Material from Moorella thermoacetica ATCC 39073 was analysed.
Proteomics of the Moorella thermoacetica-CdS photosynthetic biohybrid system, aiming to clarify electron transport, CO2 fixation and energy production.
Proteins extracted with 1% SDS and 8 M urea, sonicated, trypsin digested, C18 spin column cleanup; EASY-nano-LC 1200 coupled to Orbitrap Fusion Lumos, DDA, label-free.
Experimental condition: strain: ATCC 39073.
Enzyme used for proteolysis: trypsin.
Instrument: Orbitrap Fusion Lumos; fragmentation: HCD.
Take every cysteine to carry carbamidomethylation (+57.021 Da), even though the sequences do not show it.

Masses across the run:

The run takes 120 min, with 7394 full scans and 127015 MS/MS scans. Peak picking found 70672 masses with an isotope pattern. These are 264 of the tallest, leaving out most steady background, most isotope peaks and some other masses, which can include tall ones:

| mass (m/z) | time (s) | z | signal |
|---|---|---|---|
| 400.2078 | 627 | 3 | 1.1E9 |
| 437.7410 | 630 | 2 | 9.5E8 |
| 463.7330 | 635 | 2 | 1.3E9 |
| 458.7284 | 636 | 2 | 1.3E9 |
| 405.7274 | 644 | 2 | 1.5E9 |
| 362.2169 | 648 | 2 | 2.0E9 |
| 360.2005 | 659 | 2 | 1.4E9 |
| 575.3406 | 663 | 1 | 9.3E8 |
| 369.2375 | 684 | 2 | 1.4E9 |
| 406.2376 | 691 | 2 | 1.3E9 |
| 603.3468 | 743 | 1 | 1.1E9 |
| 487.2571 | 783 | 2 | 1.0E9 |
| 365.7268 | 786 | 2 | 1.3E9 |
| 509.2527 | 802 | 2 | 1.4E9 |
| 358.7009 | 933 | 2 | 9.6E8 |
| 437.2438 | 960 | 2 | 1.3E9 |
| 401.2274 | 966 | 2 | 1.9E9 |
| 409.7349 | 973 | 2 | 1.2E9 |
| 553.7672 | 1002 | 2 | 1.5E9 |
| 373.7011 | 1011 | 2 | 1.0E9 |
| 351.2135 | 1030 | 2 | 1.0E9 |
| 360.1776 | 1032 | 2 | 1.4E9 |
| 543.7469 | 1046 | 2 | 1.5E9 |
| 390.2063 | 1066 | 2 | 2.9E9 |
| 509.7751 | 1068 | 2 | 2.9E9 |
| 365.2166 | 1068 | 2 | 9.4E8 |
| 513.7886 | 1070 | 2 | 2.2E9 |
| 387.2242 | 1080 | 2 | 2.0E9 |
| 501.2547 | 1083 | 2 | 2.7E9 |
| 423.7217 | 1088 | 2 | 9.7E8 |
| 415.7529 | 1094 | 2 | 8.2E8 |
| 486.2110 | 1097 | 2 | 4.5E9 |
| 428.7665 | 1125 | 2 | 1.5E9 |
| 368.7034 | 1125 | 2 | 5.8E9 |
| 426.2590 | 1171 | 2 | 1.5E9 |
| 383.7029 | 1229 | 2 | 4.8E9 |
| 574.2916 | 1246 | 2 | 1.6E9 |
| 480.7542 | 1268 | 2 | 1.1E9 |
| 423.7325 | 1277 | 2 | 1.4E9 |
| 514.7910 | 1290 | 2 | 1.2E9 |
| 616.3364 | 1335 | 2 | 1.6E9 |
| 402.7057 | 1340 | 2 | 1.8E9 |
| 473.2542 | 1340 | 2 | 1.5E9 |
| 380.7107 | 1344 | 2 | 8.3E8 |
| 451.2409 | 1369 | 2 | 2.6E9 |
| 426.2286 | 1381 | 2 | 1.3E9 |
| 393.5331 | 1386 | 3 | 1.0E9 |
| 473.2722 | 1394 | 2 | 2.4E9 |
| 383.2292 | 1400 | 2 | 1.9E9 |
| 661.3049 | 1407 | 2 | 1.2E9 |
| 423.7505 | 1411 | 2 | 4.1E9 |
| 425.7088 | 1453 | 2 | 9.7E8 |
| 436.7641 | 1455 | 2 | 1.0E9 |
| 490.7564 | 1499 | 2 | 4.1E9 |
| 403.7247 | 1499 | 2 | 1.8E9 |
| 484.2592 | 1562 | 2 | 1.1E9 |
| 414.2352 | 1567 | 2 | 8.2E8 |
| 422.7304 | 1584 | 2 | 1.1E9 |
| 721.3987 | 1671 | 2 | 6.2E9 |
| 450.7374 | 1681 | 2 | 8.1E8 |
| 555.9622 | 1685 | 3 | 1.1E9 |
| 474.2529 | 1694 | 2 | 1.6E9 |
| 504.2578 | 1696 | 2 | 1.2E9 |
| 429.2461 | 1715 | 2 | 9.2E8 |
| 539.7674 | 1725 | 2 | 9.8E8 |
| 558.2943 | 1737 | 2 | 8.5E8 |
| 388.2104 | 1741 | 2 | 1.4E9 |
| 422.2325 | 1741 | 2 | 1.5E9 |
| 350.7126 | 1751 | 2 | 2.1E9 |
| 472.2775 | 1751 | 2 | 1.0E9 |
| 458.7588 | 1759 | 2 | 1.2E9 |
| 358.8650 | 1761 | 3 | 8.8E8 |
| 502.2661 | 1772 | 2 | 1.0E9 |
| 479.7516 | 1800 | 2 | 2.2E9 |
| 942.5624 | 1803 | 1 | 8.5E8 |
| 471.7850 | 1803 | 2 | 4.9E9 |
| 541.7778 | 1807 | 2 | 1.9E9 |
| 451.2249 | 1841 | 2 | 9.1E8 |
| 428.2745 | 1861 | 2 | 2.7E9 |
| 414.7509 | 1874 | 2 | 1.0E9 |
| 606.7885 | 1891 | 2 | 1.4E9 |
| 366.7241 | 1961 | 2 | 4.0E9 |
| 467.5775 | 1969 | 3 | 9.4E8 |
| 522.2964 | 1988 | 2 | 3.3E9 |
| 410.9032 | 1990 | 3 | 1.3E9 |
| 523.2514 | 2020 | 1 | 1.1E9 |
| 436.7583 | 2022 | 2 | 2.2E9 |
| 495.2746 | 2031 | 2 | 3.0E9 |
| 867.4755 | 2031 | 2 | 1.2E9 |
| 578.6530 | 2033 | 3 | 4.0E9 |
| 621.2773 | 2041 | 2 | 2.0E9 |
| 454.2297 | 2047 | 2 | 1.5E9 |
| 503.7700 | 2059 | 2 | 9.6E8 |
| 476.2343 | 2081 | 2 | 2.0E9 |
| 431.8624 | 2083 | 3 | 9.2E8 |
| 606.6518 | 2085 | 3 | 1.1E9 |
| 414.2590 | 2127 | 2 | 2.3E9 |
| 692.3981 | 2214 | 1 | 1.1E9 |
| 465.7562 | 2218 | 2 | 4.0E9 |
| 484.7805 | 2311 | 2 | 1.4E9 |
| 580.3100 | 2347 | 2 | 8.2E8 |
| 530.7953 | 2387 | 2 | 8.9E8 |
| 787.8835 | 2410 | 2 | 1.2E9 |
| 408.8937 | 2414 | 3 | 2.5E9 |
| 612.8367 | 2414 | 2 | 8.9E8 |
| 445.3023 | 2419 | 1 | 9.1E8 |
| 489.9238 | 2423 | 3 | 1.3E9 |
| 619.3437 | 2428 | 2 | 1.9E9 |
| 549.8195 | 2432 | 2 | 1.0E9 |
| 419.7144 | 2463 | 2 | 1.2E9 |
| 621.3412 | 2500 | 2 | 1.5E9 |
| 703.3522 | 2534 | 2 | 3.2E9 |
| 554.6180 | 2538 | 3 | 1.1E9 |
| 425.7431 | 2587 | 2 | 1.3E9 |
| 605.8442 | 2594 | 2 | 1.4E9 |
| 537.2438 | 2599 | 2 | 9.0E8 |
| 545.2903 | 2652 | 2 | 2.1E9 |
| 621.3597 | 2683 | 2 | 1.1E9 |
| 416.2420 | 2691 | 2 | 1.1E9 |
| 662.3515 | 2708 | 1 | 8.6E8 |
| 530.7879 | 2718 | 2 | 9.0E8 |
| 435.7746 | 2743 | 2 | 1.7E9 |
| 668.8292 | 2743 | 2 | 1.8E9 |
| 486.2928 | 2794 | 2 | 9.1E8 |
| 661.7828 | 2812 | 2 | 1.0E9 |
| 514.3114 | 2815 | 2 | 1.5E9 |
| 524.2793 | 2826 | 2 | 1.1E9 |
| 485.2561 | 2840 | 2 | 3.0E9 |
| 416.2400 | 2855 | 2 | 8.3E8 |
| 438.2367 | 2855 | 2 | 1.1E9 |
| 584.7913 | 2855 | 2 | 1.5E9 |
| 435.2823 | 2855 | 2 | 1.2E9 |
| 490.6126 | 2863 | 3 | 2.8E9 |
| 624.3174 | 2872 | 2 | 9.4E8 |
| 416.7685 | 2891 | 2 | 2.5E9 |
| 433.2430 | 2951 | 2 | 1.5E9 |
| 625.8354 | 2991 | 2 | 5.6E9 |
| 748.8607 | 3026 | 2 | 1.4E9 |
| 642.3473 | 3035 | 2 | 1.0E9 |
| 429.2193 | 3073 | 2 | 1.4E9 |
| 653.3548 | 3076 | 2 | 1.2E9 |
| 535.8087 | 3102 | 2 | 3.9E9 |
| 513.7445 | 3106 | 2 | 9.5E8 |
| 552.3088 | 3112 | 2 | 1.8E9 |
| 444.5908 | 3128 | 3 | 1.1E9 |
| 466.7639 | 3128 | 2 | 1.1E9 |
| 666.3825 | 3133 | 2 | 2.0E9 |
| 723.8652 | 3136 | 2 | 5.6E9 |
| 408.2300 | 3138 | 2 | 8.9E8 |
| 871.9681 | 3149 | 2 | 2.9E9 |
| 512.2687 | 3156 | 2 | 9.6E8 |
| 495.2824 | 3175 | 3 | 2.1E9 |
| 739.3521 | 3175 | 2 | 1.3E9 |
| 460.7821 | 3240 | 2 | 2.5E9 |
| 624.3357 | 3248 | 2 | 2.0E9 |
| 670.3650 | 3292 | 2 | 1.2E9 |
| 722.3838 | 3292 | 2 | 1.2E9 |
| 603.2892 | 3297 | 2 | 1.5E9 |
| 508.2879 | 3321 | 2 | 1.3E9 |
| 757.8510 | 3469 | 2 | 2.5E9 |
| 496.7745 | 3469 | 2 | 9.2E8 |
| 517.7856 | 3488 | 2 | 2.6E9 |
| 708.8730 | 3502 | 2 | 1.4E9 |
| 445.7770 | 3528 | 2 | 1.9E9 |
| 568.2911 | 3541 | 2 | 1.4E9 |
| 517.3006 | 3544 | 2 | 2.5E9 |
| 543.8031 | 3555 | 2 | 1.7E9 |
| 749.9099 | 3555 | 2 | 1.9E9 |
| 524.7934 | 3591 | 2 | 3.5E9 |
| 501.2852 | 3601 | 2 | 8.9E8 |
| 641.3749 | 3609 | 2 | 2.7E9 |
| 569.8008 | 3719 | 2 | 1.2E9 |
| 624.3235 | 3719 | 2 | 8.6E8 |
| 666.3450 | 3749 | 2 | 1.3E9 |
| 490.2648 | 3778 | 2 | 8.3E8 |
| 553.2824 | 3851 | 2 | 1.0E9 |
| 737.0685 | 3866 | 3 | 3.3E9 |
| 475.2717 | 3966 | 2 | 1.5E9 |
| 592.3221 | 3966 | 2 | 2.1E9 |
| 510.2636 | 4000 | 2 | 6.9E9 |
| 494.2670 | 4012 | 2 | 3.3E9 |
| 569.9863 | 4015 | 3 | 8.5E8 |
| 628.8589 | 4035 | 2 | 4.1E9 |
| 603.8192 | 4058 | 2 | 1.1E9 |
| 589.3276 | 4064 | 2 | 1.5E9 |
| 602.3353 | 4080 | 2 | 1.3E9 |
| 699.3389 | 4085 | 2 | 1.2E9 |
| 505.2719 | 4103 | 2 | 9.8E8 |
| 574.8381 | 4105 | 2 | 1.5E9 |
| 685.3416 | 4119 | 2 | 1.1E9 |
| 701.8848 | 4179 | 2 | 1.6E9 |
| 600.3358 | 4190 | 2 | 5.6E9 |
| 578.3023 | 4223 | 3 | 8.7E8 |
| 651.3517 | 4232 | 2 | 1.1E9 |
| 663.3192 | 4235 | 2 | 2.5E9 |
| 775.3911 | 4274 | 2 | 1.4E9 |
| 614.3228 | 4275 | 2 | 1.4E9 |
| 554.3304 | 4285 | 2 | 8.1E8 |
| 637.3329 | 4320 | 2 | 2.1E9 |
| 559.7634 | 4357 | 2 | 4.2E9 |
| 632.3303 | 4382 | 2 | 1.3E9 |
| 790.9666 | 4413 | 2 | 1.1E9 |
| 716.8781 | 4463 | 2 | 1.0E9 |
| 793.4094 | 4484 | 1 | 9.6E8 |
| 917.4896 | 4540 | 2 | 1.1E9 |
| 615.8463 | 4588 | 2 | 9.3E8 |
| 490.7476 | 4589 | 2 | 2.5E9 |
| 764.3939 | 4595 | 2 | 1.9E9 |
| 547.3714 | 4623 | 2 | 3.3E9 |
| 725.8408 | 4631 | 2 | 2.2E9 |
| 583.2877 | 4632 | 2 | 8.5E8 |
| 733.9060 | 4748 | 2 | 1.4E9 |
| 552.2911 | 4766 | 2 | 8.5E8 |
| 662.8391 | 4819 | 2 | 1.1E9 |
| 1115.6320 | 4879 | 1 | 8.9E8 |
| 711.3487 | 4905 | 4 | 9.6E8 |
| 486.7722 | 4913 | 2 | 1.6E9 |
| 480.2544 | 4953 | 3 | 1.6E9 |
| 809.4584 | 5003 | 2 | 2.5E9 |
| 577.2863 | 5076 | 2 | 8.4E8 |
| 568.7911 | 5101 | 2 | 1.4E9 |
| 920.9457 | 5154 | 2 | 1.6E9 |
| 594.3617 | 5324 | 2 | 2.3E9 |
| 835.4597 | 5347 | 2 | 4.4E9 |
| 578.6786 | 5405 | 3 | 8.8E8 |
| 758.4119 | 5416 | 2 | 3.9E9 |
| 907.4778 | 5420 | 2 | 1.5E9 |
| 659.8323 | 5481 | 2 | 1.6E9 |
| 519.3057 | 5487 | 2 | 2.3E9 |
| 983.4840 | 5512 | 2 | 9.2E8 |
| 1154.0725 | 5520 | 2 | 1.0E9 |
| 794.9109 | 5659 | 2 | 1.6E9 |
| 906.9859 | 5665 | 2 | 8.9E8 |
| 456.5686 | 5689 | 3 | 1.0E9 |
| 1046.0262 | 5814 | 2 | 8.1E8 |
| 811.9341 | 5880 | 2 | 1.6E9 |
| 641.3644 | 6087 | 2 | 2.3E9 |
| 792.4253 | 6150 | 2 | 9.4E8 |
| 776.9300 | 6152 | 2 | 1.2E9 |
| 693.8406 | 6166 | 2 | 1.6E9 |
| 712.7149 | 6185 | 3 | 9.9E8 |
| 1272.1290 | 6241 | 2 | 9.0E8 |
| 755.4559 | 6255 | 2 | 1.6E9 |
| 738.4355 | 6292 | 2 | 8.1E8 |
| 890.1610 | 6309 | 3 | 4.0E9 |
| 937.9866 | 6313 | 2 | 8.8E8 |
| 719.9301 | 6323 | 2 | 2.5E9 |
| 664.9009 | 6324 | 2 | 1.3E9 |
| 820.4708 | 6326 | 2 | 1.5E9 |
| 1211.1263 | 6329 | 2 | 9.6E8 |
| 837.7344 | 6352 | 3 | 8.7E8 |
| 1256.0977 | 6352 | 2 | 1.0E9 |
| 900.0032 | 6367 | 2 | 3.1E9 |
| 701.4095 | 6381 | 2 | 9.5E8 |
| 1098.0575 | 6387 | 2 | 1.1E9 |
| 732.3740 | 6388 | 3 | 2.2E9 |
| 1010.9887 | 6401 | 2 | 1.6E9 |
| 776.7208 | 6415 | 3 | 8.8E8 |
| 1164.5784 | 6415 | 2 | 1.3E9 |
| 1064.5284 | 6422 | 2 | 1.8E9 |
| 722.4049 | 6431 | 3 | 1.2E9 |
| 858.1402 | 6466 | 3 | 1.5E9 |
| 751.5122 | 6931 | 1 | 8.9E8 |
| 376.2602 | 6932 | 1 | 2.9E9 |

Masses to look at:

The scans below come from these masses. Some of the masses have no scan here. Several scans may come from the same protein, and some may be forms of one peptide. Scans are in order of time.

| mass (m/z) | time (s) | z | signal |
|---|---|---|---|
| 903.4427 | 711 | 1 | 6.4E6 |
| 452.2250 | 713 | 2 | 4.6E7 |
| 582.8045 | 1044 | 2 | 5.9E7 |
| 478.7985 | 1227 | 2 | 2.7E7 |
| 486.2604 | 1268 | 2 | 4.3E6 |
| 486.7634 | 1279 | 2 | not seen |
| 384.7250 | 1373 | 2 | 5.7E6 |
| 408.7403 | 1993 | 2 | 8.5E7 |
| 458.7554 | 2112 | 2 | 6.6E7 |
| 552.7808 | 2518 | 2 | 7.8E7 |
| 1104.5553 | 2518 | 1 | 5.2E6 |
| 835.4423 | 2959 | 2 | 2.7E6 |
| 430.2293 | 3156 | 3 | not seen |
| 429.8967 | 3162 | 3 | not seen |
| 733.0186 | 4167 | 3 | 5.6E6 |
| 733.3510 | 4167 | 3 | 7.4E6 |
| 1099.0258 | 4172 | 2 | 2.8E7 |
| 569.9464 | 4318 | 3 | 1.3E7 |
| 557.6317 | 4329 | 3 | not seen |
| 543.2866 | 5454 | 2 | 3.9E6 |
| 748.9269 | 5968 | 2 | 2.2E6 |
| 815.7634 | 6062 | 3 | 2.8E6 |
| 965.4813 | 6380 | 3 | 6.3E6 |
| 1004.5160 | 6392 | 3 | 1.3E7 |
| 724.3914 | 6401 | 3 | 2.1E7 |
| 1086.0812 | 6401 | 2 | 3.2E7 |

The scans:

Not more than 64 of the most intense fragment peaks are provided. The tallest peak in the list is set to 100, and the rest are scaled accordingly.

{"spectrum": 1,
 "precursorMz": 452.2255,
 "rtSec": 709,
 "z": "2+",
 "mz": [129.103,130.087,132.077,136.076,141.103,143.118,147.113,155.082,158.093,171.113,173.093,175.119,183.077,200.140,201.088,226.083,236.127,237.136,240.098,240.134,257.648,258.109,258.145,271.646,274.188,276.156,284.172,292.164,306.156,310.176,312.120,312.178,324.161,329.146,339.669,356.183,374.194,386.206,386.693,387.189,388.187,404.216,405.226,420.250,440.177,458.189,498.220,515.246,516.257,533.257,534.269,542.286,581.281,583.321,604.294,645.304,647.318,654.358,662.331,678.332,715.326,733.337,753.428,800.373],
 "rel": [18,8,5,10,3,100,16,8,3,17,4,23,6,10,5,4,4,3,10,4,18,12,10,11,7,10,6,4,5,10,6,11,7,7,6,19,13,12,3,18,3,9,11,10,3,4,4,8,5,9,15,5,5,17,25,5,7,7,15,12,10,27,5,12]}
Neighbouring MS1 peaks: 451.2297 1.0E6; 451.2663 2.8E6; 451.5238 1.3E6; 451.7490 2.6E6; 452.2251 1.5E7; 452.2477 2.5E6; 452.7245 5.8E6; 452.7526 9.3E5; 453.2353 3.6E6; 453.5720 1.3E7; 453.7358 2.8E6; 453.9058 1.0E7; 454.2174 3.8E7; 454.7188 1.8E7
Fragment annotation: 143.118 -> a2, 733.337 -> y6, 604.294 -> y5, 129.103 -> y1-H2O, 387.189 -> y3-NH3, 171.113 -> b2, 147.113 -> y1, 258.109 -> int(EQ), 386.206 -> y3-H2O, 240.098 -> int(EQ-H2O), 258.145 -> y2-H2O, 715.326 -> y6-H2O, 276.156 -> y2, 533.257 -> y4, 404.216 -> y3, 130.087 -> y1-NH3, 515.246 -> y4-H2O, 329.146 -> int(AEQ), 183.077 -> int(EA-H2O), 201.088 -> int(EA), 173.093 -> int(EA-CO), 458.189 -> int(EAEQ)
Call: GLEAEQEK - near certain, 99%

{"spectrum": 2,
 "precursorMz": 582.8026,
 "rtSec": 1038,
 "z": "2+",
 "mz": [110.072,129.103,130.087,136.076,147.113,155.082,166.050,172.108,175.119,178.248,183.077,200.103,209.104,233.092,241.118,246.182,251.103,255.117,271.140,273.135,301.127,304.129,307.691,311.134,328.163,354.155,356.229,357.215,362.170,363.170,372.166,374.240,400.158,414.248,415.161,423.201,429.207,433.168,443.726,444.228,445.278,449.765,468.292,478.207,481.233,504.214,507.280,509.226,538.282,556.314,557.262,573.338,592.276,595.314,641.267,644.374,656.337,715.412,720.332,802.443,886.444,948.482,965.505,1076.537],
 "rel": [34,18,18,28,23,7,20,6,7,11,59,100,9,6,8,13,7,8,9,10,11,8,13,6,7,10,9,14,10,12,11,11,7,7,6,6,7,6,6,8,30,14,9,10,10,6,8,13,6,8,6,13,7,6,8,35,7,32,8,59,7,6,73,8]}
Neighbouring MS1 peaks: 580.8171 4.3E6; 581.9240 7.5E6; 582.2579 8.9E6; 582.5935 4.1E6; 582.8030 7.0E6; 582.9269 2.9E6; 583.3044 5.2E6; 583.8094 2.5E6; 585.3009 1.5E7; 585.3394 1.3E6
Fragment annotation: 200.103 -> b2, 965.505 -> y9, 183.077 -> b2-NH3, 802.443 -> y8, 644.374 -> y6, 715.412 -> y7, 445.278 -> y4, 136.076 -> imm Y, 147.113 -> y1, 129.103 -> y1-H2O, 130.087 -> y1-NH3, 357.215 -> y3-NH3, 573.338 -> y5, 246.182 -> y2, 363.170 -> b3, 374.240 -> y3, 271.140 -> int(AAQ), 356.229 -> y3-H2O, 720.332 -> b7, 1076.537 -> y10-NH3, 556.314 -> y5-NH3, 328.163 -> int(QAQ), 251.103 -> int(YS), 592.276 -> b6, 233.092 -> int(YS-H2O), 948.482 -> y9-NH3, 538.282 -> y10-H2O²⁺, 504.214 -> b5-NH3, 433.168 -> b4-NH3, 172.108 -> a2
Call: AQYSAAQAQVK - near certain, 99%

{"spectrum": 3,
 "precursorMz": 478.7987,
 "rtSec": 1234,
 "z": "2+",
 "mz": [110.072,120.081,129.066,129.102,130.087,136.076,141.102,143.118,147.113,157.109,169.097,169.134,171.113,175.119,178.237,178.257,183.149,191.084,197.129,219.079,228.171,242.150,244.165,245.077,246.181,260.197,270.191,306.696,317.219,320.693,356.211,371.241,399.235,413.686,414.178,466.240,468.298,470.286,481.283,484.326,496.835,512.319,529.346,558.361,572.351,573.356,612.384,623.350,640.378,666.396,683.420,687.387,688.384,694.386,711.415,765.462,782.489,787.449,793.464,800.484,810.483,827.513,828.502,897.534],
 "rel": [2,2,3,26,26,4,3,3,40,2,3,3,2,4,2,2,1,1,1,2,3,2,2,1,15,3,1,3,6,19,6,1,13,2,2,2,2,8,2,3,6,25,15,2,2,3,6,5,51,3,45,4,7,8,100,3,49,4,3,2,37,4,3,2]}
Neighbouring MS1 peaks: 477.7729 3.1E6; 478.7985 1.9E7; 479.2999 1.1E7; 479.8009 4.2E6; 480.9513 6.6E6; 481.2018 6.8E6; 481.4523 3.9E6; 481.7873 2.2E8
Fragment annotation: 711.415 -> b6, 640.378 -> b5, 782.489 -> a7, 683.420 -> a6, 147.113 -> y1, 810.483 -> b7, 129.102 -> y1-H2O, 130.087 -> y1-NH3, 512.319 -> b4, 320.693 -> b5²⁺, 246.181 -> y2, 399.235 -> b3, 694.386 -> b6-NH3, 470.286 -> prec-NH3²⁺, 317.219 -> y3, 612.384 -> a5, 356.211 -> b6²⁺, 623.350 -> b5-NH3, 228.171 -> y2-H2O, 143.118 -> int(AV-CO), 793.464 -> b7-NH3, 484.326 -> a4, 800.484 -> y7, 242.150 -> int(LQ), 558.361 -> y5, 171.113 -> int(AV), 270.191 -> b2, 371.241 -> a3
Call: RLELQAVK - near certain, 99%

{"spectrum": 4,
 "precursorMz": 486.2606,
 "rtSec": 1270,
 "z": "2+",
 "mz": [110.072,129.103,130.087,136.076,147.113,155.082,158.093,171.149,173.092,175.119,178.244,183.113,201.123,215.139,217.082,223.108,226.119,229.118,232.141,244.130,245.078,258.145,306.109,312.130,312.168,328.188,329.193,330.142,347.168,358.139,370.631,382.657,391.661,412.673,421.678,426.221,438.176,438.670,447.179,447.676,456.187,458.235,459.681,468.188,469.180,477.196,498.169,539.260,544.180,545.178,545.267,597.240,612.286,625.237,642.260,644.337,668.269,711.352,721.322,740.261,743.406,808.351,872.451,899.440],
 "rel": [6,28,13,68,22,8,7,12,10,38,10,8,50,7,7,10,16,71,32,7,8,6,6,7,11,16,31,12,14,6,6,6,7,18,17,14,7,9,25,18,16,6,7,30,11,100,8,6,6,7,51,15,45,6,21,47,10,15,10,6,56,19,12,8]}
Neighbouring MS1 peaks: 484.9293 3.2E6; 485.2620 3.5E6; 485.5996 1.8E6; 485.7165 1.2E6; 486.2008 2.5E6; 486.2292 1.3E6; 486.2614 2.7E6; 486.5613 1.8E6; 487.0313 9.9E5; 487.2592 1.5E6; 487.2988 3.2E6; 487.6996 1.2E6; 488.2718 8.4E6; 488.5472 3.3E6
Fragment annotation: 229.118 -> b2, 743.406 -> y7, 545.267 -> y5, 201.123 -> a2, 644.337 -> y6, 175.119 -> y1, 232.141 -> y2, 329.193 -> y3, 328.188 -> b3, 872.451 -> y8, 312.168 -> y3-NH3, 158.093 -> y1-NH3, 458.235 -> y4
Call: VEVVSEPGR - near certain, 99%

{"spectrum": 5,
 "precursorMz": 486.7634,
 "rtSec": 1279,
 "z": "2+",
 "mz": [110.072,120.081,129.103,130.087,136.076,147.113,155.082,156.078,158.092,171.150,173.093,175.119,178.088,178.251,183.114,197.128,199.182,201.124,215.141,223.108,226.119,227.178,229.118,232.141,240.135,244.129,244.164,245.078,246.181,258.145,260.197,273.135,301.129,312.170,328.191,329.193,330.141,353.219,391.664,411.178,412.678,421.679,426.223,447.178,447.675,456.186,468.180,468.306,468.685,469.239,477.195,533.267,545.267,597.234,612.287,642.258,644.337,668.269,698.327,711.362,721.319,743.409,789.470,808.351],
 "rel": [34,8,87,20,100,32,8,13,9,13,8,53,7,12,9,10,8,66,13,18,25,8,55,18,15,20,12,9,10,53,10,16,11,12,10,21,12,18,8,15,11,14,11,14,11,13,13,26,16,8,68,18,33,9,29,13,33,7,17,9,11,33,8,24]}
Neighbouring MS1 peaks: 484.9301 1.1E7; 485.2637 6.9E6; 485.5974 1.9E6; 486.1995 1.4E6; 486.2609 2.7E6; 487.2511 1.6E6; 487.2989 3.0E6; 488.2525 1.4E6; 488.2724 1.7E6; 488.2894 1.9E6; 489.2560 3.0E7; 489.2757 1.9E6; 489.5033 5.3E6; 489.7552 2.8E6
Fragment annotation: 201.124 -> a2, 229.118 -> b2, 175.119 -> y1, 644.337 -> y6, 545.267 -> y5, 743.409 -> y7, 329.193 -> y3, 232.141 -> y2, 273.135 -> y5²⁺, 312.170 -> y3-NH3, 158.092 -> y1-NH3
Call: VEVVSEPGR isolated at M+1 - near certain, 99%

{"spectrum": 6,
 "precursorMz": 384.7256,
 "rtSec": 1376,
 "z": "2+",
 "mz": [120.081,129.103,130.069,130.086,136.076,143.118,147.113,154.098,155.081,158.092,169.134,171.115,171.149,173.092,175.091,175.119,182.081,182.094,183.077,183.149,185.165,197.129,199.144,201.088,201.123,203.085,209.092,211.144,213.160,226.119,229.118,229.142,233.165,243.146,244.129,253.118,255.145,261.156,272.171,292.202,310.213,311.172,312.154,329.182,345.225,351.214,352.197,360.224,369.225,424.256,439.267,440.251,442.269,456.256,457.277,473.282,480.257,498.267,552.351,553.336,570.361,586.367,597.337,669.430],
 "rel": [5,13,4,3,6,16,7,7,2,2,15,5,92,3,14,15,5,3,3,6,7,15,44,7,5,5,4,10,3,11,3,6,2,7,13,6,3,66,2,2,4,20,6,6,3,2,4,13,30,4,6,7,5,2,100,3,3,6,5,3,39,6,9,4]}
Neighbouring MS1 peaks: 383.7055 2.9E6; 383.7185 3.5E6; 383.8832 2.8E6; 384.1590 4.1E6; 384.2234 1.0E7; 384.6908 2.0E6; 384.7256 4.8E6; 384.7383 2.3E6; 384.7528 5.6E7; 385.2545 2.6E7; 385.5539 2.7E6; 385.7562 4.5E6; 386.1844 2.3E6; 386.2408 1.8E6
Fragment annotation: 369.225 -> y3, 143.118 -> a2, 175.119 -> y1, 597.337 -> y5, 498.267 -> y4, 171.115 -> b2, 352.197 -> y3-NH3, 255.145 -> y2-NH3, 480.257 -> y4-H2O, 272.171 -> y2, 158.092 -> y1-NH3, 351.214 -> y3-H2O
Call: GLVEPPR isolated at M+1 - very likely, 85%
Apparently also in the isolation window: VVIPVNK (2+, m/z 384.75): 147.113 -> y1, 199.144 -> b2, 261.156 -> y2, 360.224 -> y3, 457.277 -> y4, 570.361 -> y5, 669.430 -> y6

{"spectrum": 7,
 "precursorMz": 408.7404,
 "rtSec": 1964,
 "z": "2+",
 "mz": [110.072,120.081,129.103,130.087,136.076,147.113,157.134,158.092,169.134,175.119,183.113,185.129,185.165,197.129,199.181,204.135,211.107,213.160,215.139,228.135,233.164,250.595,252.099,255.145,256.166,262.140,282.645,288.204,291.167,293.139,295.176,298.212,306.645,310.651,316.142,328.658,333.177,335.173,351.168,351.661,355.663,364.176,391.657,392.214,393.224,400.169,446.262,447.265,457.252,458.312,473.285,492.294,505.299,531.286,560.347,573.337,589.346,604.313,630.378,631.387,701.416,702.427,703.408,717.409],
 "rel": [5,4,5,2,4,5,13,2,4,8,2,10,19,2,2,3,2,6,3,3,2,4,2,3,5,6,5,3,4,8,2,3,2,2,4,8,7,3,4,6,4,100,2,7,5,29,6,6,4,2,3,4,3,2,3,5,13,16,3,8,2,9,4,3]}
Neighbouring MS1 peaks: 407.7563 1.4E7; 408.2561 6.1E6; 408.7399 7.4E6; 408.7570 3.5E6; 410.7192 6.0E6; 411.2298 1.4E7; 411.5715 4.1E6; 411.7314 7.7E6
Fragment annotation: 185.165 -> a2, 175.119 -> y1, 213.160 -> b2, 457.252 -> y4, 120.081 -> imm F, 717.409 -> y6, 255.145 -> y2-NH3, 158.092 -> y1-NH3
Call: VLFANPR - very likely, 95%
Apparently also in the isolation window: LAAILADK (2+, m/z 407.76): 147.113 -> y1, 185.129 -> b2, 256.166 -> b3, 262.140 -> y2, 333.177 -> y3, 446.262 -> y4, 630.378 -> y6, 701.416 -> y7

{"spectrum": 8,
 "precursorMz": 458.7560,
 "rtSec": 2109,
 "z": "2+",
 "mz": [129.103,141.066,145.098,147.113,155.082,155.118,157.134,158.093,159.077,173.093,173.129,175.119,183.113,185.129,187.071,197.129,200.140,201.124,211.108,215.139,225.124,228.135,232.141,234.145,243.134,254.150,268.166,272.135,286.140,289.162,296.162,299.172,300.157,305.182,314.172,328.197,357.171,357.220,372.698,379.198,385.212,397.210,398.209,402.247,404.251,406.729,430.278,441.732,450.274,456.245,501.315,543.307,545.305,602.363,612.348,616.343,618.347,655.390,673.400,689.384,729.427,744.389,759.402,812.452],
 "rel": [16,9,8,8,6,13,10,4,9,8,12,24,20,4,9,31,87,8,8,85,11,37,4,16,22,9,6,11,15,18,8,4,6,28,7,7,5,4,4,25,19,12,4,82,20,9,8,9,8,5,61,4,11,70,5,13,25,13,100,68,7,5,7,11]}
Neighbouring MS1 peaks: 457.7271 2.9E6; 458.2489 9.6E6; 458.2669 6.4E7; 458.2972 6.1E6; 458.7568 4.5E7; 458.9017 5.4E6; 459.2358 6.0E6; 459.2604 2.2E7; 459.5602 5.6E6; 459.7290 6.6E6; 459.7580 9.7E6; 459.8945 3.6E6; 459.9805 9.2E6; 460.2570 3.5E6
Fragment annotation: 200.140 -> a2, 689.384 -> y7, 228.135 -> b2, 305.182 -> y3, 618.347 -> y6, 404.251 -> y4, 385.212 -> int(ADVV), 234.145 -> y2, 129.103 -> y1-H2O, 286.140 -> int(ADV), 211.108 -> b2-NH3, 147.113 -> y1, 314.172 -> int(DVV), 300.157 -> int(LAD), 299.172 -> b3
Call: NLADVVASK - very likely, 90%

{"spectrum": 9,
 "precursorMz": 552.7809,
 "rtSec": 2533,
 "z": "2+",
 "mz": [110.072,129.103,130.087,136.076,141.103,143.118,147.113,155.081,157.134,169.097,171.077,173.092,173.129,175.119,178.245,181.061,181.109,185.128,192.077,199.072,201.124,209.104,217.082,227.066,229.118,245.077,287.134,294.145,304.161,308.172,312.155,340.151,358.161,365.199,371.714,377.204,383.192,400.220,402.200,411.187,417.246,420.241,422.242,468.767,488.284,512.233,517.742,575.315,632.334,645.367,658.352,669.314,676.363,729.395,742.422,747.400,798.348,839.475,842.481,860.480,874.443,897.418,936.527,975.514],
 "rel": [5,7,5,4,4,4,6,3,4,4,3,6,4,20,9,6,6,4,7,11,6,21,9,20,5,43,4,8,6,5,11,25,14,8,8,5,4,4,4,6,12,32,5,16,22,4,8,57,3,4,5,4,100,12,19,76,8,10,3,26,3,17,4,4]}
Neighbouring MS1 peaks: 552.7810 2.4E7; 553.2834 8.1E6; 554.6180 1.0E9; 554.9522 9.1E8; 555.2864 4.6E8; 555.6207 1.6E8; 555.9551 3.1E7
Fragment annotation: 676.363 -> y6, 747.400 -> y7, 575.315 -> y5, 245.077 -> b2, 860.480 -> y8, 340.151 -> b3-H2O, 488.284 -> y4, 175.119 -> y1, 227.066 -> b2-H2O, 358.161 -> b3, 729.395 -> y7-H2O, 417.246 -> y3, 217.082 -> a2, 365.199 -> y7-H2O²⁺, 304.161 -> y2, 201.124 -> int(DL-CO), 173.092 -> int(AT), 411.187 -> b4-H2O, 658.352 -> y6-H2O, 229.118 -> int(DL), 185.128 -> int(LA), 512.233 -> b5-H2O, 975.514 -> y9, 157.134 -> int(LA-CO), 287.134 -> y2-NH3, 400.220 -> y3-NH3, 155.081 -> int(AT-H2O), 842.481 -> y8-H2O
Call: EDLATSALER - near certain, 99%

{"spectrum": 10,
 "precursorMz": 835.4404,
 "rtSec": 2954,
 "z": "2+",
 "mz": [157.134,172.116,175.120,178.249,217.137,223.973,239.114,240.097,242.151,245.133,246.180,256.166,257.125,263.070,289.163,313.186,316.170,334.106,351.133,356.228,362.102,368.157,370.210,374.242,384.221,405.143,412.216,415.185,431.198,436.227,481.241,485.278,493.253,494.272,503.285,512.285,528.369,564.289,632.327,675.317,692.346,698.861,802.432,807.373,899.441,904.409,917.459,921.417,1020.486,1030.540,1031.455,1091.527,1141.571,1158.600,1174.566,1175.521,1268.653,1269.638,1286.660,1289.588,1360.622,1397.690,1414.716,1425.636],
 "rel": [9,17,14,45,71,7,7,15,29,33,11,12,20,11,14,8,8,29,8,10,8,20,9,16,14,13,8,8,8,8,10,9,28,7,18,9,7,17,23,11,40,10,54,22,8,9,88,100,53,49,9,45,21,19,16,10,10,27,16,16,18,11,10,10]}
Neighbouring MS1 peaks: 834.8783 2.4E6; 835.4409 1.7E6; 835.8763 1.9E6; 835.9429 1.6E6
Fragment annotation: 917.459 -> y8, 802.432 -> y7, 1030.540 -> y9, 1269.638 -> y11-NH3, 632.327 -> y5, 1141.571 -> y10-NH3, 1158.600 -> y10, 503.285 -> y4, 1286.660 -> y11, 374.242 -> y3, 384.221 -> b4, 256.166 -> b3, 246.180 -> y2, 1397.690 -> y12-NH3, 1268.653 -> y11-H2O, 1414.716 -> y12, 698.861 -> y12-H2O²⁺, 356.228 -> y3-H2O, 512.285 -> b5, 485.278 -> y4-H2O, 370.210 -> int(IQQ), 899.441 -> y8-H2O, 313.186 -> int(AIQ), 415.185 -> int(DGLE), 494.272 -> b5-H2O
Call: AAIQQQLDGLEEQVK - near certain, 99%
Apparently also in the isolation window: MLADM[Oxidation]AVNDQAGFNR (2+, m/z 834.88): 175.120 -> y1, 245.133 -> b2, 289.163 -> y2, 316.170 -> b3, 431.198 -> b4, 493.253 -> y4, 564.289 -> y5, 692.346 -> y6, 807.373 -> y7, 921.417 -> y8, 1020.486 -> y9, 1091.527 -> y10

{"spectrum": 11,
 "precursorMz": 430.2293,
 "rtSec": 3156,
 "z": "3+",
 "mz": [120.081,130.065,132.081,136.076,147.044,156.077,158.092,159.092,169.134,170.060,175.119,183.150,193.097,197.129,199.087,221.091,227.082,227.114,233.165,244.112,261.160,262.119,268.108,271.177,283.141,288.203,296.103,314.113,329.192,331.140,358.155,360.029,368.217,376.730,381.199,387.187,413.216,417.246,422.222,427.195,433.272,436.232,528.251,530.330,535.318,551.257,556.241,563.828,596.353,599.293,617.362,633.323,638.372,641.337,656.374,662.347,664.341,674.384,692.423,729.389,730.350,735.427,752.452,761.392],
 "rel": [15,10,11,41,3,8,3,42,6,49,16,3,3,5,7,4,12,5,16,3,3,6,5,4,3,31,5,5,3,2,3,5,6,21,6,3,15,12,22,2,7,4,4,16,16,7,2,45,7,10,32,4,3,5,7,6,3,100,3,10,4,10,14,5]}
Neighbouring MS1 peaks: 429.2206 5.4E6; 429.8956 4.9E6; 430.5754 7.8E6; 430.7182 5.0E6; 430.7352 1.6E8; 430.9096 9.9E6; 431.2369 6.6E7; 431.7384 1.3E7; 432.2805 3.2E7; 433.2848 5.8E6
Fragment annotation: 288.203 -> y2, 175.119 -> y1, 120.081 -> imm F, 417.246 -> y3, 641.337 -> y5, 271.177 -> y2-NH3, 158.092 -> y1-NH3
Call: EFLASVSHELR isolated at M+1 - toss-up, 40%

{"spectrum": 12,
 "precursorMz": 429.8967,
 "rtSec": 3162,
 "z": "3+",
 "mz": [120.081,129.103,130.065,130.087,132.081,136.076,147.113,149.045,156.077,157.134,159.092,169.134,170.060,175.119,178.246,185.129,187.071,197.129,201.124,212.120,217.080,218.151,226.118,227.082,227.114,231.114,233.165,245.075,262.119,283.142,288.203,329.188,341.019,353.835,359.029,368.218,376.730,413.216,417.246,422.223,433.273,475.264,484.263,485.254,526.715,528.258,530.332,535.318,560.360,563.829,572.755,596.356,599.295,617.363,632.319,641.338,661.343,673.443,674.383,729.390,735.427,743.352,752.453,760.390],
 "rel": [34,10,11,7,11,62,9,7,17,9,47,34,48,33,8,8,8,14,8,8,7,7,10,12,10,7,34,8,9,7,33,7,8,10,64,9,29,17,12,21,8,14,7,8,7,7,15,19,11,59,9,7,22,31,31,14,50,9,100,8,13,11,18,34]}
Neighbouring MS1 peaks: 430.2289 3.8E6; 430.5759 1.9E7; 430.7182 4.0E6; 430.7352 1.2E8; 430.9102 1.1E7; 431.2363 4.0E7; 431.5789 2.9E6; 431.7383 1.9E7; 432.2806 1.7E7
Fragment annotation: 120.081 -> imm F, 175.119 -> y1, 288.203 -> y2, 641.338 -> y5, 417.246 -> y3
Call: EFLASVSHELR - very likely, 90%

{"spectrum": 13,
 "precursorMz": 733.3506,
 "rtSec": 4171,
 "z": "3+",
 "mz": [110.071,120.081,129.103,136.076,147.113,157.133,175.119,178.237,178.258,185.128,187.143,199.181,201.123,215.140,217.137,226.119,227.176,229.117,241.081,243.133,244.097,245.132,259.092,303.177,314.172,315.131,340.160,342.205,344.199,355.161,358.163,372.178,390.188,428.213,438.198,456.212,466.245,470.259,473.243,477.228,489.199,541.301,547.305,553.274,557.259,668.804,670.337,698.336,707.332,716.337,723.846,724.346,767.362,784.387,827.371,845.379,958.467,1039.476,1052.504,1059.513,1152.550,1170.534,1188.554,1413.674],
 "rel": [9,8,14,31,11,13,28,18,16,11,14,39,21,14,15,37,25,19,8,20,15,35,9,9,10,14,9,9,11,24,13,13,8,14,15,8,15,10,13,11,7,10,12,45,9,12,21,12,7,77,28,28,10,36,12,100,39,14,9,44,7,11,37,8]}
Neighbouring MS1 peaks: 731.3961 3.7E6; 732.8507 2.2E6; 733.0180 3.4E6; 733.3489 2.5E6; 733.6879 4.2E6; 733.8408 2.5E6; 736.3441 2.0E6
Fragment annotation: 845.379 -> y6, 716.337 -> y5, 553.274 -> y4, 1059.513 -> y8, 958.467 -> y7, 199.181 -> a2, 1188.554 -> y9, 226.119 -> int(PQ), 784.387 -> b7, 136.076 -> imm Y, 175.119 -> y1, 227.176 -> b2, 355.161 -> int(PQE), 670.337 -> b6, 201.123 -> int(LD-CO), 243.133 -> int(LE), 229.117 -> int(LD), 466.245 -> y3, 187.143 -> int(TL-CO), 215.140 -> int(TL), 315.131 -> int(DQA), 428.213 -> int(LDQA), 827.371 -> y6-H2O, 698.336 -> y5-H2O, 1170.534 -> y9-H2O, 470.259 -> b4, 541.301 -> b5, 767.362 -> b7-NH3, 303.177 -> y2, 342.205 -> b3, 340.160 -> int(NPQ), 456.212 -> int(PQET), 1413.674 -> y11, 707.332 -> y11²⁺
Call: ILDQAENPQETLEYSYQR isolated at M+1 - near certain, 98%

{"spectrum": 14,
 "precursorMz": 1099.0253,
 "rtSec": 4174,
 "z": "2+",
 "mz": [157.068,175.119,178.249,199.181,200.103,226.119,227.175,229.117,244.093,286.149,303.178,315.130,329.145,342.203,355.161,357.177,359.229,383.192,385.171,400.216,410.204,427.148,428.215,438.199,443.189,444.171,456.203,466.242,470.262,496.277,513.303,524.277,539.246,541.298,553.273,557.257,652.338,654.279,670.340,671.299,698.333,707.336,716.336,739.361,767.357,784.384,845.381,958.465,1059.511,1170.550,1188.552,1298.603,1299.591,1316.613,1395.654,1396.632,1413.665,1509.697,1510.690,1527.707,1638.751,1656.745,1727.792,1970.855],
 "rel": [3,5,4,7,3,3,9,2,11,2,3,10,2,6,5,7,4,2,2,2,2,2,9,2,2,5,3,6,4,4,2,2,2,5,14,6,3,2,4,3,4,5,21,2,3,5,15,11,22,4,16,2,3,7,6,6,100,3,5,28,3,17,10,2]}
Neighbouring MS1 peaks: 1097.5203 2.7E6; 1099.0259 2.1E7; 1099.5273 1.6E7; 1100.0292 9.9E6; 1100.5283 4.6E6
Fragment annotation: 1413.665 -> y11, 1527.707 -> y12, 1059.511 -> y8, 716.336 -> y5, 1656.745 -> y13, 1188.552 -> y9, 845.381 -> y6, 553.273 -> y4, 958.465 -> y7, 244.093 -> int(DQ), 1727.792 -> y14, 315.130 -> int(DQA), 227.175 -> b2, 428.215 -> int(LDQA), 1316.613 -> y10, 357.177 -> int(LDQ), 199.181 -> a2, 466.242 -> y3, 1395.654 -> y11-H2O, 342.203 -> b3, 1396.632 -> y11-NH3, 175.119 -> y1, 541.298 -> b5, 355.161 -> int(PQE), 444.171 -> int(DQAE), 1510.690 -> y12-NH3, 784.384 -> b7, 707.336 -> y11²⁺, 670.340 -> b6, 470.262 -> b4, 698.333 -> int(PQETLE), 1170.550 -> y9-H2O, 1638.751 -> y13-H2O, 1299.591 -> y10-NH3, 226.119 -> int(PQ), 303.178 -> y2, 200.103 -> int(QA), 767.357 -> b7-NH3, 1509.697 -> y12-H2O, 329.145 -> int(QAE), 513.303 -> a5, 286.149 -> y2-NH3, 443.189 -> int(QAEN), 524.277 -> b5-NH3, 229.117 -> int(LD), 1298.603 -> y10-H2O
Call: ILDQAENPQETLEYSYQR - near certain, 99%

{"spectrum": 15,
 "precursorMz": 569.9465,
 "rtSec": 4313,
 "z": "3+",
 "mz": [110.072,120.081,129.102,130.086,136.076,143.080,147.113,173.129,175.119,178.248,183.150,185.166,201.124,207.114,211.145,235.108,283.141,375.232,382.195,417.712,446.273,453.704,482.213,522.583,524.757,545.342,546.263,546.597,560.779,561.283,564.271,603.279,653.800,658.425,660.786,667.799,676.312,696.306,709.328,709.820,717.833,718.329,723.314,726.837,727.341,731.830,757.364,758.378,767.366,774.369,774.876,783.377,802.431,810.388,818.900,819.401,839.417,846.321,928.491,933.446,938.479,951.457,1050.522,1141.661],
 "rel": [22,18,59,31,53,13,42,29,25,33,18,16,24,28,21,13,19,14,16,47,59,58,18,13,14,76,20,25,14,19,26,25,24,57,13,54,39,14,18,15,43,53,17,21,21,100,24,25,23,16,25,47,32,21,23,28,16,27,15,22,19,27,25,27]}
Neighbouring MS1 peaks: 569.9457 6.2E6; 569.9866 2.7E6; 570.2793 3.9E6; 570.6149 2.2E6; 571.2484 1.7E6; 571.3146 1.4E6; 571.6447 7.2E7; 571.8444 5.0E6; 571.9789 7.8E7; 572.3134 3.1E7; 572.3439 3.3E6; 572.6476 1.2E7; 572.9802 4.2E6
Fragment annotation: 129.102 -> y1-H2O, 718.329 -> y12-NH3²⁺, 783.377 -> y13²⁺, 717.833 -> y12-H2O²⁺, 147.113 -> y1, 802.431 -> y7, 130.086 -> y1-NH3, 819.401 -> y14²⁺ M+1, 564.271 -> prec-NH3³⁺, 774.876 -> y13-H2O²⁺ M+1, 653.800 -> y11-H2O²⁺, 818.900 -> y14²⁺, 810.388 -> y14-NH3²⁺, 727.341 -> y12²⁺ M+1, 726.837 -> y12²⁺, 774.369 -> y13-H2O²⁺, 143.080 -> b2
Call: AAIQQQLDGLEEQVK with a calcium ion in place of two protons (+37.947 Da) (unlocalised) - toss-up, 40%

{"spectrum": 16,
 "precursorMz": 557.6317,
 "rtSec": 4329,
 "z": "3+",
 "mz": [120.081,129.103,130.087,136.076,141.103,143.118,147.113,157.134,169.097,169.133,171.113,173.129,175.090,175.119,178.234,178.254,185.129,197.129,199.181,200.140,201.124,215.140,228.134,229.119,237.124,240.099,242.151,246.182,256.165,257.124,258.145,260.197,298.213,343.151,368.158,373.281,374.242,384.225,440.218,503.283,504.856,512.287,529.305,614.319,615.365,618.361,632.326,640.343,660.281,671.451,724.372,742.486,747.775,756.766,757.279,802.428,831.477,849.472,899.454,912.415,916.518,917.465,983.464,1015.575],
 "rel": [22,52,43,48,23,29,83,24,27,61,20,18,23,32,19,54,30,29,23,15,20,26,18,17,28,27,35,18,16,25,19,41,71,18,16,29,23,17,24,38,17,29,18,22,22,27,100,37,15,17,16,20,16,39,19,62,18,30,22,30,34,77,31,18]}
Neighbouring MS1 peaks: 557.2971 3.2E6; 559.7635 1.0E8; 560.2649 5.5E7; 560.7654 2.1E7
Fragment annotation: 632.326 -> y5, 147.113 -> y1, 917.465 -> y8, 802.428 -> y7, 129.103 -> y1-H2O, 130.087 -> y1-NH3, 503.283 -> y4, 640.343 -> b6, 512.287 -> b5, 374.242 -> y3, 614.319 -> y5-H2O, 899.454 -> y8-H2O, 246.182 -> y2, 384.225 -> b4, 256.165 -> b3
Call: AAIQQQLDGLEEQVK isolated at M+1 - near certain, 99%

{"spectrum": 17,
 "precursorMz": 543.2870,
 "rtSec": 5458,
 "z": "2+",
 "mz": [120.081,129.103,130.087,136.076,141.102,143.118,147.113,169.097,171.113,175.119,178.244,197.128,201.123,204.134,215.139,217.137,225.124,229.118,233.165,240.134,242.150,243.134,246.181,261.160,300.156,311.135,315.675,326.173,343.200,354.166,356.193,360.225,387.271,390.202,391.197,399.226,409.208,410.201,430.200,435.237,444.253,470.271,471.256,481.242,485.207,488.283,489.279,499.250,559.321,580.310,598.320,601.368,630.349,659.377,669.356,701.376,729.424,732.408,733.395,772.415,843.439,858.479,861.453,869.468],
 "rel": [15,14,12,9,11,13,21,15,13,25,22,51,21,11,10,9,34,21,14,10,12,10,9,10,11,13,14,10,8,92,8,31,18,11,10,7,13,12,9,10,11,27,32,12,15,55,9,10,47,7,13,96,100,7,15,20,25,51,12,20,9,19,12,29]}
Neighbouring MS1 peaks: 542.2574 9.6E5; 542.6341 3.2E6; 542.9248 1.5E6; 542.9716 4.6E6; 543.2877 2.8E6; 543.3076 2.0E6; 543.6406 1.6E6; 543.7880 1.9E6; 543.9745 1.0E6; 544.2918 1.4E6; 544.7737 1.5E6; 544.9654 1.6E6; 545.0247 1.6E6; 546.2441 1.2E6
Fragment annotation: 601.368 -> y5, 354.166 -> b3, 488.283 -> y4, 732.408 -> y6, 197.128 -> a2, 225.124 -> b2, 471.256 -> y4-NH3, 360.225 -> y3, 470.271 -> y4-H2O, 147.113 -> y1, 485.207 -> b4, 129.103 -> y1-H2O, 242.150 -> int(LQ), 861.453 -> y7, 130.087 -> y1-NH3, 243.134 -> int(LE), 326.173 -> a3, 215.139 -> int(LE-CO), 246.181 -> y2, 843.439 -> y7-H2O, 343.200 -> y3-NH3, 356.193 -> int(LQN)
Call: [Gln->pyro-Glu]-QLEMLQNVK - near certain, 99%

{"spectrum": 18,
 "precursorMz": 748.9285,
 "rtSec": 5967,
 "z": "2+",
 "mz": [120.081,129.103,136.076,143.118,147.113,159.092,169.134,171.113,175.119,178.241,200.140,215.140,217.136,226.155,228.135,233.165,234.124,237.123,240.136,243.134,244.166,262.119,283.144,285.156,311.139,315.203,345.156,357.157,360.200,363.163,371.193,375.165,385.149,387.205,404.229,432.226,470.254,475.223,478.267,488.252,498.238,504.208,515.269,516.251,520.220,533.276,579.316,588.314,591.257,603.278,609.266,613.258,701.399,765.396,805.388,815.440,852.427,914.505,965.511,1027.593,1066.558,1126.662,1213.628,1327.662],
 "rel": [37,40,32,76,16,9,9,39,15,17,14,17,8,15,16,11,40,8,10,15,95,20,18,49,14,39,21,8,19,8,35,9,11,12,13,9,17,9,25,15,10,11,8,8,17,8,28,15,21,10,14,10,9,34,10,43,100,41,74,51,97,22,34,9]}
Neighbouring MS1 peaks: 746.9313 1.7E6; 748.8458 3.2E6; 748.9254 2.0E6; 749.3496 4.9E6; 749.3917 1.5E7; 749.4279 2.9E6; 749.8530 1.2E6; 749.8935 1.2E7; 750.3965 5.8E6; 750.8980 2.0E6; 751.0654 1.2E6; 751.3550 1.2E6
Fragment annotation: 1027.593 -> y9, 815.440 -> y7, 914.505 -> y8, 371.193 -> b3, 1126.662 -> y10, 360.200 -> y3, 215.140 -> a2, 175.119 -> y1, 588.314 -> y5, 243.134 -> b2, 701.399 -> y6, 475.223 -> y4
Call: LEQVLVNLLDNAR - near certain, 99%
Apparently also in the isolation window: GLNFTISWTYAPK (2+, m/z 749.39): 147.113 -> y1, 171.113 -> b2, 244.166 -> y2, 285.156 -> b3, 315.203 -> y3, 432.226 -> b4, 478.267 -> y4, 533.276 -> b5, 579.316 -> y5, 765.396 -> y6, 852.427 -> y7, 965.511 -> y8, 1066.558 -> y9, 1213.628 -> y10

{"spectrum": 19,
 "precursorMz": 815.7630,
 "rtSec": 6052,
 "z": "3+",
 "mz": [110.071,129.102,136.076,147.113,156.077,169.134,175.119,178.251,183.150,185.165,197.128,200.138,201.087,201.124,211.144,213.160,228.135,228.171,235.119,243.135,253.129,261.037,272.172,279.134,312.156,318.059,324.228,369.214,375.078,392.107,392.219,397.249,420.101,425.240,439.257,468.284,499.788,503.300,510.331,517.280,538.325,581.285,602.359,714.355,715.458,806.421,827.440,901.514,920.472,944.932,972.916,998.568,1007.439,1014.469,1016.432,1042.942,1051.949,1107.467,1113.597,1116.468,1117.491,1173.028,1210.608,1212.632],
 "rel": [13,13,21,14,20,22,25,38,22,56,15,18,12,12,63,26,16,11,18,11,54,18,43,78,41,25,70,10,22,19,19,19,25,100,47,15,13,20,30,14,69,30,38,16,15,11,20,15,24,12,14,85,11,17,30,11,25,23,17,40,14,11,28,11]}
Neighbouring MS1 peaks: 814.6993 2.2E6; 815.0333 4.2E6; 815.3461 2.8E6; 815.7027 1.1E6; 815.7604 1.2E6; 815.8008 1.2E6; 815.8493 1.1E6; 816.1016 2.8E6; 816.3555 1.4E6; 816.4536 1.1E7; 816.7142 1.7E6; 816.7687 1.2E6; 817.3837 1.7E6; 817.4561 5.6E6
Fragment annotation: 998.568 -> y10, 602.359 -> y6, 581.285 -> b6, 175.119 -> y1, 920.472 -> b9, 503.300 -> y5, 1113.597 -> y11, 715.458 -> y7, 901.514 -> y9, 517.280 -> b10²⁺, 110.071 -> imm H, 499.788 -> y10²⁺
Call: MAAGHLPLELAEVDPGELVTGVAR - very likely, 90%

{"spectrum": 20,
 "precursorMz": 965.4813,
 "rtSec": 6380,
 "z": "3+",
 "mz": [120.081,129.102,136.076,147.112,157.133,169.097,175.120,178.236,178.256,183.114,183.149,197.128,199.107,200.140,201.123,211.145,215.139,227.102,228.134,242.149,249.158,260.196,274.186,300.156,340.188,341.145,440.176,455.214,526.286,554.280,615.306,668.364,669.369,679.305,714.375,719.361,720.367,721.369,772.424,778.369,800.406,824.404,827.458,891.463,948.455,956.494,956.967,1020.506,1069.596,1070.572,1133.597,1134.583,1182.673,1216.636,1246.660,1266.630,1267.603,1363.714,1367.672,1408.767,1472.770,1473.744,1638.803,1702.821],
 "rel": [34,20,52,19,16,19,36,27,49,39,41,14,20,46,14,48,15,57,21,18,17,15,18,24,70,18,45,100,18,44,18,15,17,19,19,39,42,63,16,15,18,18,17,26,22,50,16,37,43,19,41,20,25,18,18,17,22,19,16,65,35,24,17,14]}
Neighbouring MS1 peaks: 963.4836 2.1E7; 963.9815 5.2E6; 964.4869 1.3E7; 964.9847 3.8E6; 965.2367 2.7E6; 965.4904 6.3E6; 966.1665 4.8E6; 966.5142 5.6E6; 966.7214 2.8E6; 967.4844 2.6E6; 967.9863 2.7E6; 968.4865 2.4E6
Fragment annotation: no assignments
Call: no reliable match

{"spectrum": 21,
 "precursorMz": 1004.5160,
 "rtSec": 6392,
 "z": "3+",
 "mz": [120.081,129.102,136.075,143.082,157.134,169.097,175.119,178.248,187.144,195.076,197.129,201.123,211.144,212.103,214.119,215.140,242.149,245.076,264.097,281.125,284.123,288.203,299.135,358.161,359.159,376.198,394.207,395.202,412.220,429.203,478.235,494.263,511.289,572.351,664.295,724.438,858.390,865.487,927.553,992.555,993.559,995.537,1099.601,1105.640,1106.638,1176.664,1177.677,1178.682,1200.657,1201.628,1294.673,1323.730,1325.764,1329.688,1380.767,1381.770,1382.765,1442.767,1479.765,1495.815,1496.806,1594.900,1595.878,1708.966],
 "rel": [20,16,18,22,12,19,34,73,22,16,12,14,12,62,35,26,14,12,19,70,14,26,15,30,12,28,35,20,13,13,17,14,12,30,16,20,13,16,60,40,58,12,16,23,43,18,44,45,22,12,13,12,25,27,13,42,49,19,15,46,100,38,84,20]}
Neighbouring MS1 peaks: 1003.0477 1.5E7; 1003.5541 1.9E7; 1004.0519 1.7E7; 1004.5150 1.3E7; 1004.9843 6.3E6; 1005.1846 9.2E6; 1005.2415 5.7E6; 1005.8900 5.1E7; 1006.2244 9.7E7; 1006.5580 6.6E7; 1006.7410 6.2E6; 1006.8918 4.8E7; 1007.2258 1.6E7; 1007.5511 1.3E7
Fragment annotation: 1496.806 -> y14-NH3, 927.553 -> y8, 1495.815 -> y14-H2O, 214.119 -> b3, 1329.688 -> y12, 1200.657 -> y11, 143.082 -> b2, 1442.767 -> y13, 1099.601 -> y10, 129.102 -> y1-H2O
Call: AAAIDELVDSGVLEDALETGDPLEAELKK - very likely, 90%
Apparently also in the isolation window: NPSIVNGFALGASSIALFAR (2+, m/z 1003.05): 175.119 -> y1, 212.103 -> b2, 299.135 -> b3, 412.220 -> b4, 511.289 -> b5, 992.555 -> y10, 1105.640 -> y11, 1380.767 -> y14

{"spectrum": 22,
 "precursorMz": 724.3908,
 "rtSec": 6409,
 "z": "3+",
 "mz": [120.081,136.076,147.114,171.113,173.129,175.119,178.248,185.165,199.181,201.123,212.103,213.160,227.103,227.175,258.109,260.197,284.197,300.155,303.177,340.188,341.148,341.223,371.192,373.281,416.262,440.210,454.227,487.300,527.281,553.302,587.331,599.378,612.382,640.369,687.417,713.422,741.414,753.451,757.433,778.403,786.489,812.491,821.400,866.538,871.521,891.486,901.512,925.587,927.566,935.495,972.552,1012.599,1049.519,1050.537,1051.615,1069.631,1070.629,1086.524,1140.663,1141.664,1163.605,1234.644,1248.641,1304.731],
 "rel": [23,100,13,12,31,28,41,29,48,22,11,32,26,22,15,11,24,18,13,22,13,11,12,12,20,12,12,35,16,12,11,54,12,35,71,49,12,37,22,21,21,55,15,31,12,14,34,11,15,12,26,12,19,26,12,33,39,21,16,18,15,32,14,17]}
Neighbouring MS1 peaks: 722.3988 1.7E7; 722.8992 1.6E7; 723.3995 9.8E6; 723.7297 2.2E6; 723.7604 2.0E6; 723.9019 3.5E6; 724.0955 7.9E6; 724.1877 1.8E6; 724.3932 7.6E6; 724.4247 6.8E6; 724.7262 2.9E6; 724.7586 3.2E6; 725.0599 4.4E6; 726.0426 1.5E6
Fragment annotation: 687.417 -> y6, 713.422 -> a8, 487.300 -> y4, 901.512 -> y8, 175.119 -> y1, 972.552 -> y9, 1086.524 -> b11, 786.489 -> y7, 416.262 -> y3, 300.155 -> b3, 258.109 -> int(GEA), 303.177 -> y2, 171.113 -> b2, 371.192 -> b4, 741.414 -> b8, 553.302 -> b6-H2O
Call: IGEAVTGLSEELADVSLAIQR - near certain, 99%

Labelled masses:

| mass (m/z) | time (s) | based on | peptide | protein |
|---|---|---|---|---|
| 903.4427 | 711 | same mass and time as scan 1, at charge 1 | GLEAEQEK | Phage shock protein A, PspA (Q2RKK5) |
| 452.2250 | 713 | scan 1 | GLEAEQEK | Phage shock protein A, PspA (Q2RKK5) |
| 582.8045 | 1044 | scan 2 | AQYSAAQAQVK | Phage shock protein A, PspA (Q2RKK5) |
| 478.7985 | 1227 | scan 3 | RLELQAVK | Phage shock protein A, PspA (Q2RKK5) |
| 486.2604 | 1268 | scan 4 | VEVVSEPGR | histidine kinase (Q2RK94) |
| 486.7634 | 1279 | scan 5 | VEVVSEPGR isolated at M+1 | histidine kinase (Q2RK94) |
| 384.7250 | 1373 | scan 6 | GLVEPPR isolated at M+1 | Molybdate-binding protein ModA (Q2RHG5) |
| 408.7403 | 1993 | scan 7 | VLFANPR | histidine kinase (Q2RK94) |
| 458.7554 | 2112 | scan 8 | NLADVVASK | Phage shock protein A, PspA (Q2RKK5) |
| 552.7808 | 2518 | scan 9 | EDLATSALER | Phage shock protein A, PspA (Q2RKK5) |
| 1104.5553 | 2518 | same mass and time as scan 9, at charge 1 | EDLATSALER | Phage shock protein A, PspA (Q2RKK5) |
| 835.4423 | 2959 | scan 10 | AAIQQQLDGLEEQVK | Phage shock protein A, PspA (Q2RKK5) |
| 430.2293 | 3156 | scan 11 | EFLASVSHELR isolated at M+1 (only a guess) | histidine kinase (Q2RK94), if the peptide is right |
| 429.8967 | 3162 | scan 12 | EFLASVSHELR | histidine kinase (Q2RK94) |
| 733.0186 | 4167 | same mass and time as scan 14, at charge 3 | ILDQAENPQETLEYSYQR | Phage shock protein A, PspA (Q2RKK5) |
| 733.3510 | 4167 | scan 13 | ILDQAENPQETLEYSYQR isolated at M+1 | Phage shock protein A, PspA (Q2RKK5) |
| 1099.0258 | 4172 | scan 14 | ILDQAENPQETLEYSYQR | Phage shock protein A, PspA (Q2RKK5) |
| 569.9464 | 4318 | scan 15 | AAIQQQLDGLEEQVK plus a calcium ion in place of two protons (+37.947 Da), site not determined (only a guess) | Phage shock protein A, PspA (Q2RKK5), if the peptide is right |
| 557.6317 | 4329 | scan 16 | AAIQQQLDGLEEQVK isolated at M+1 | Phage shock protein A, PspA (Q2RKK5) |
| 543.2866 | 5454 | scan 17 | [Gln->pyro-Glu]-QLEMLQNVK | Phage shock protein A, PspA (Q2RKK5) |
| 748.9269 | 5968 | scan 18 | LEQVLVNLLDNAR | histidine kinase (Q2RK94) |
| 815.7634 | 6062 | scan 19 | MAAGHLPLELAEVDPGELVTGVAR | histidine kinase (Q2RK94) |
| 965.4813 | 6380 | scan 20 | unknown | - |
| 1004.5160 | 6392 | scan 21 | AAAIDELVDSGVLEDALETGDPLEAELKK | Phage shock protein A, PspA (Q2RKK5) |
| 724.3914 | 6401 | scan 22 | IGEAVTGLSEELADVSLAIQR | Phage shock protein A, PspA (Q2RKK5) |
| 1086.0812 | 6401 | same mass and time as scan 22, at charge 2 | IGEAVTGLSEELADVSLAIQR | Phage shock protein A, PspA (Q2RKK5) |

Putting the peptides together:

- Scans 1, 2, 3, 8, 9, 10, 13, 14, 16, 17, 21 and 22: 10 peptides of Phage shock protein A, PspA (Moth_0716, Q2RKK5). These scans cover residues 18-44, 46-54, 56-63, 84-93, 95-117, 141-172 and 184-212 of its 233 residues. Scan 15 may belong here too.
- Scans 4, 5, 7, 12, 18 and 19: 5 peptides of histidine kinase (Moth_0828, Q2RK94). These scans cover residues 292-298, 377-387, 438-461, 492-504 and 579-587 of its 604 residues. Scan 11 may belong here too.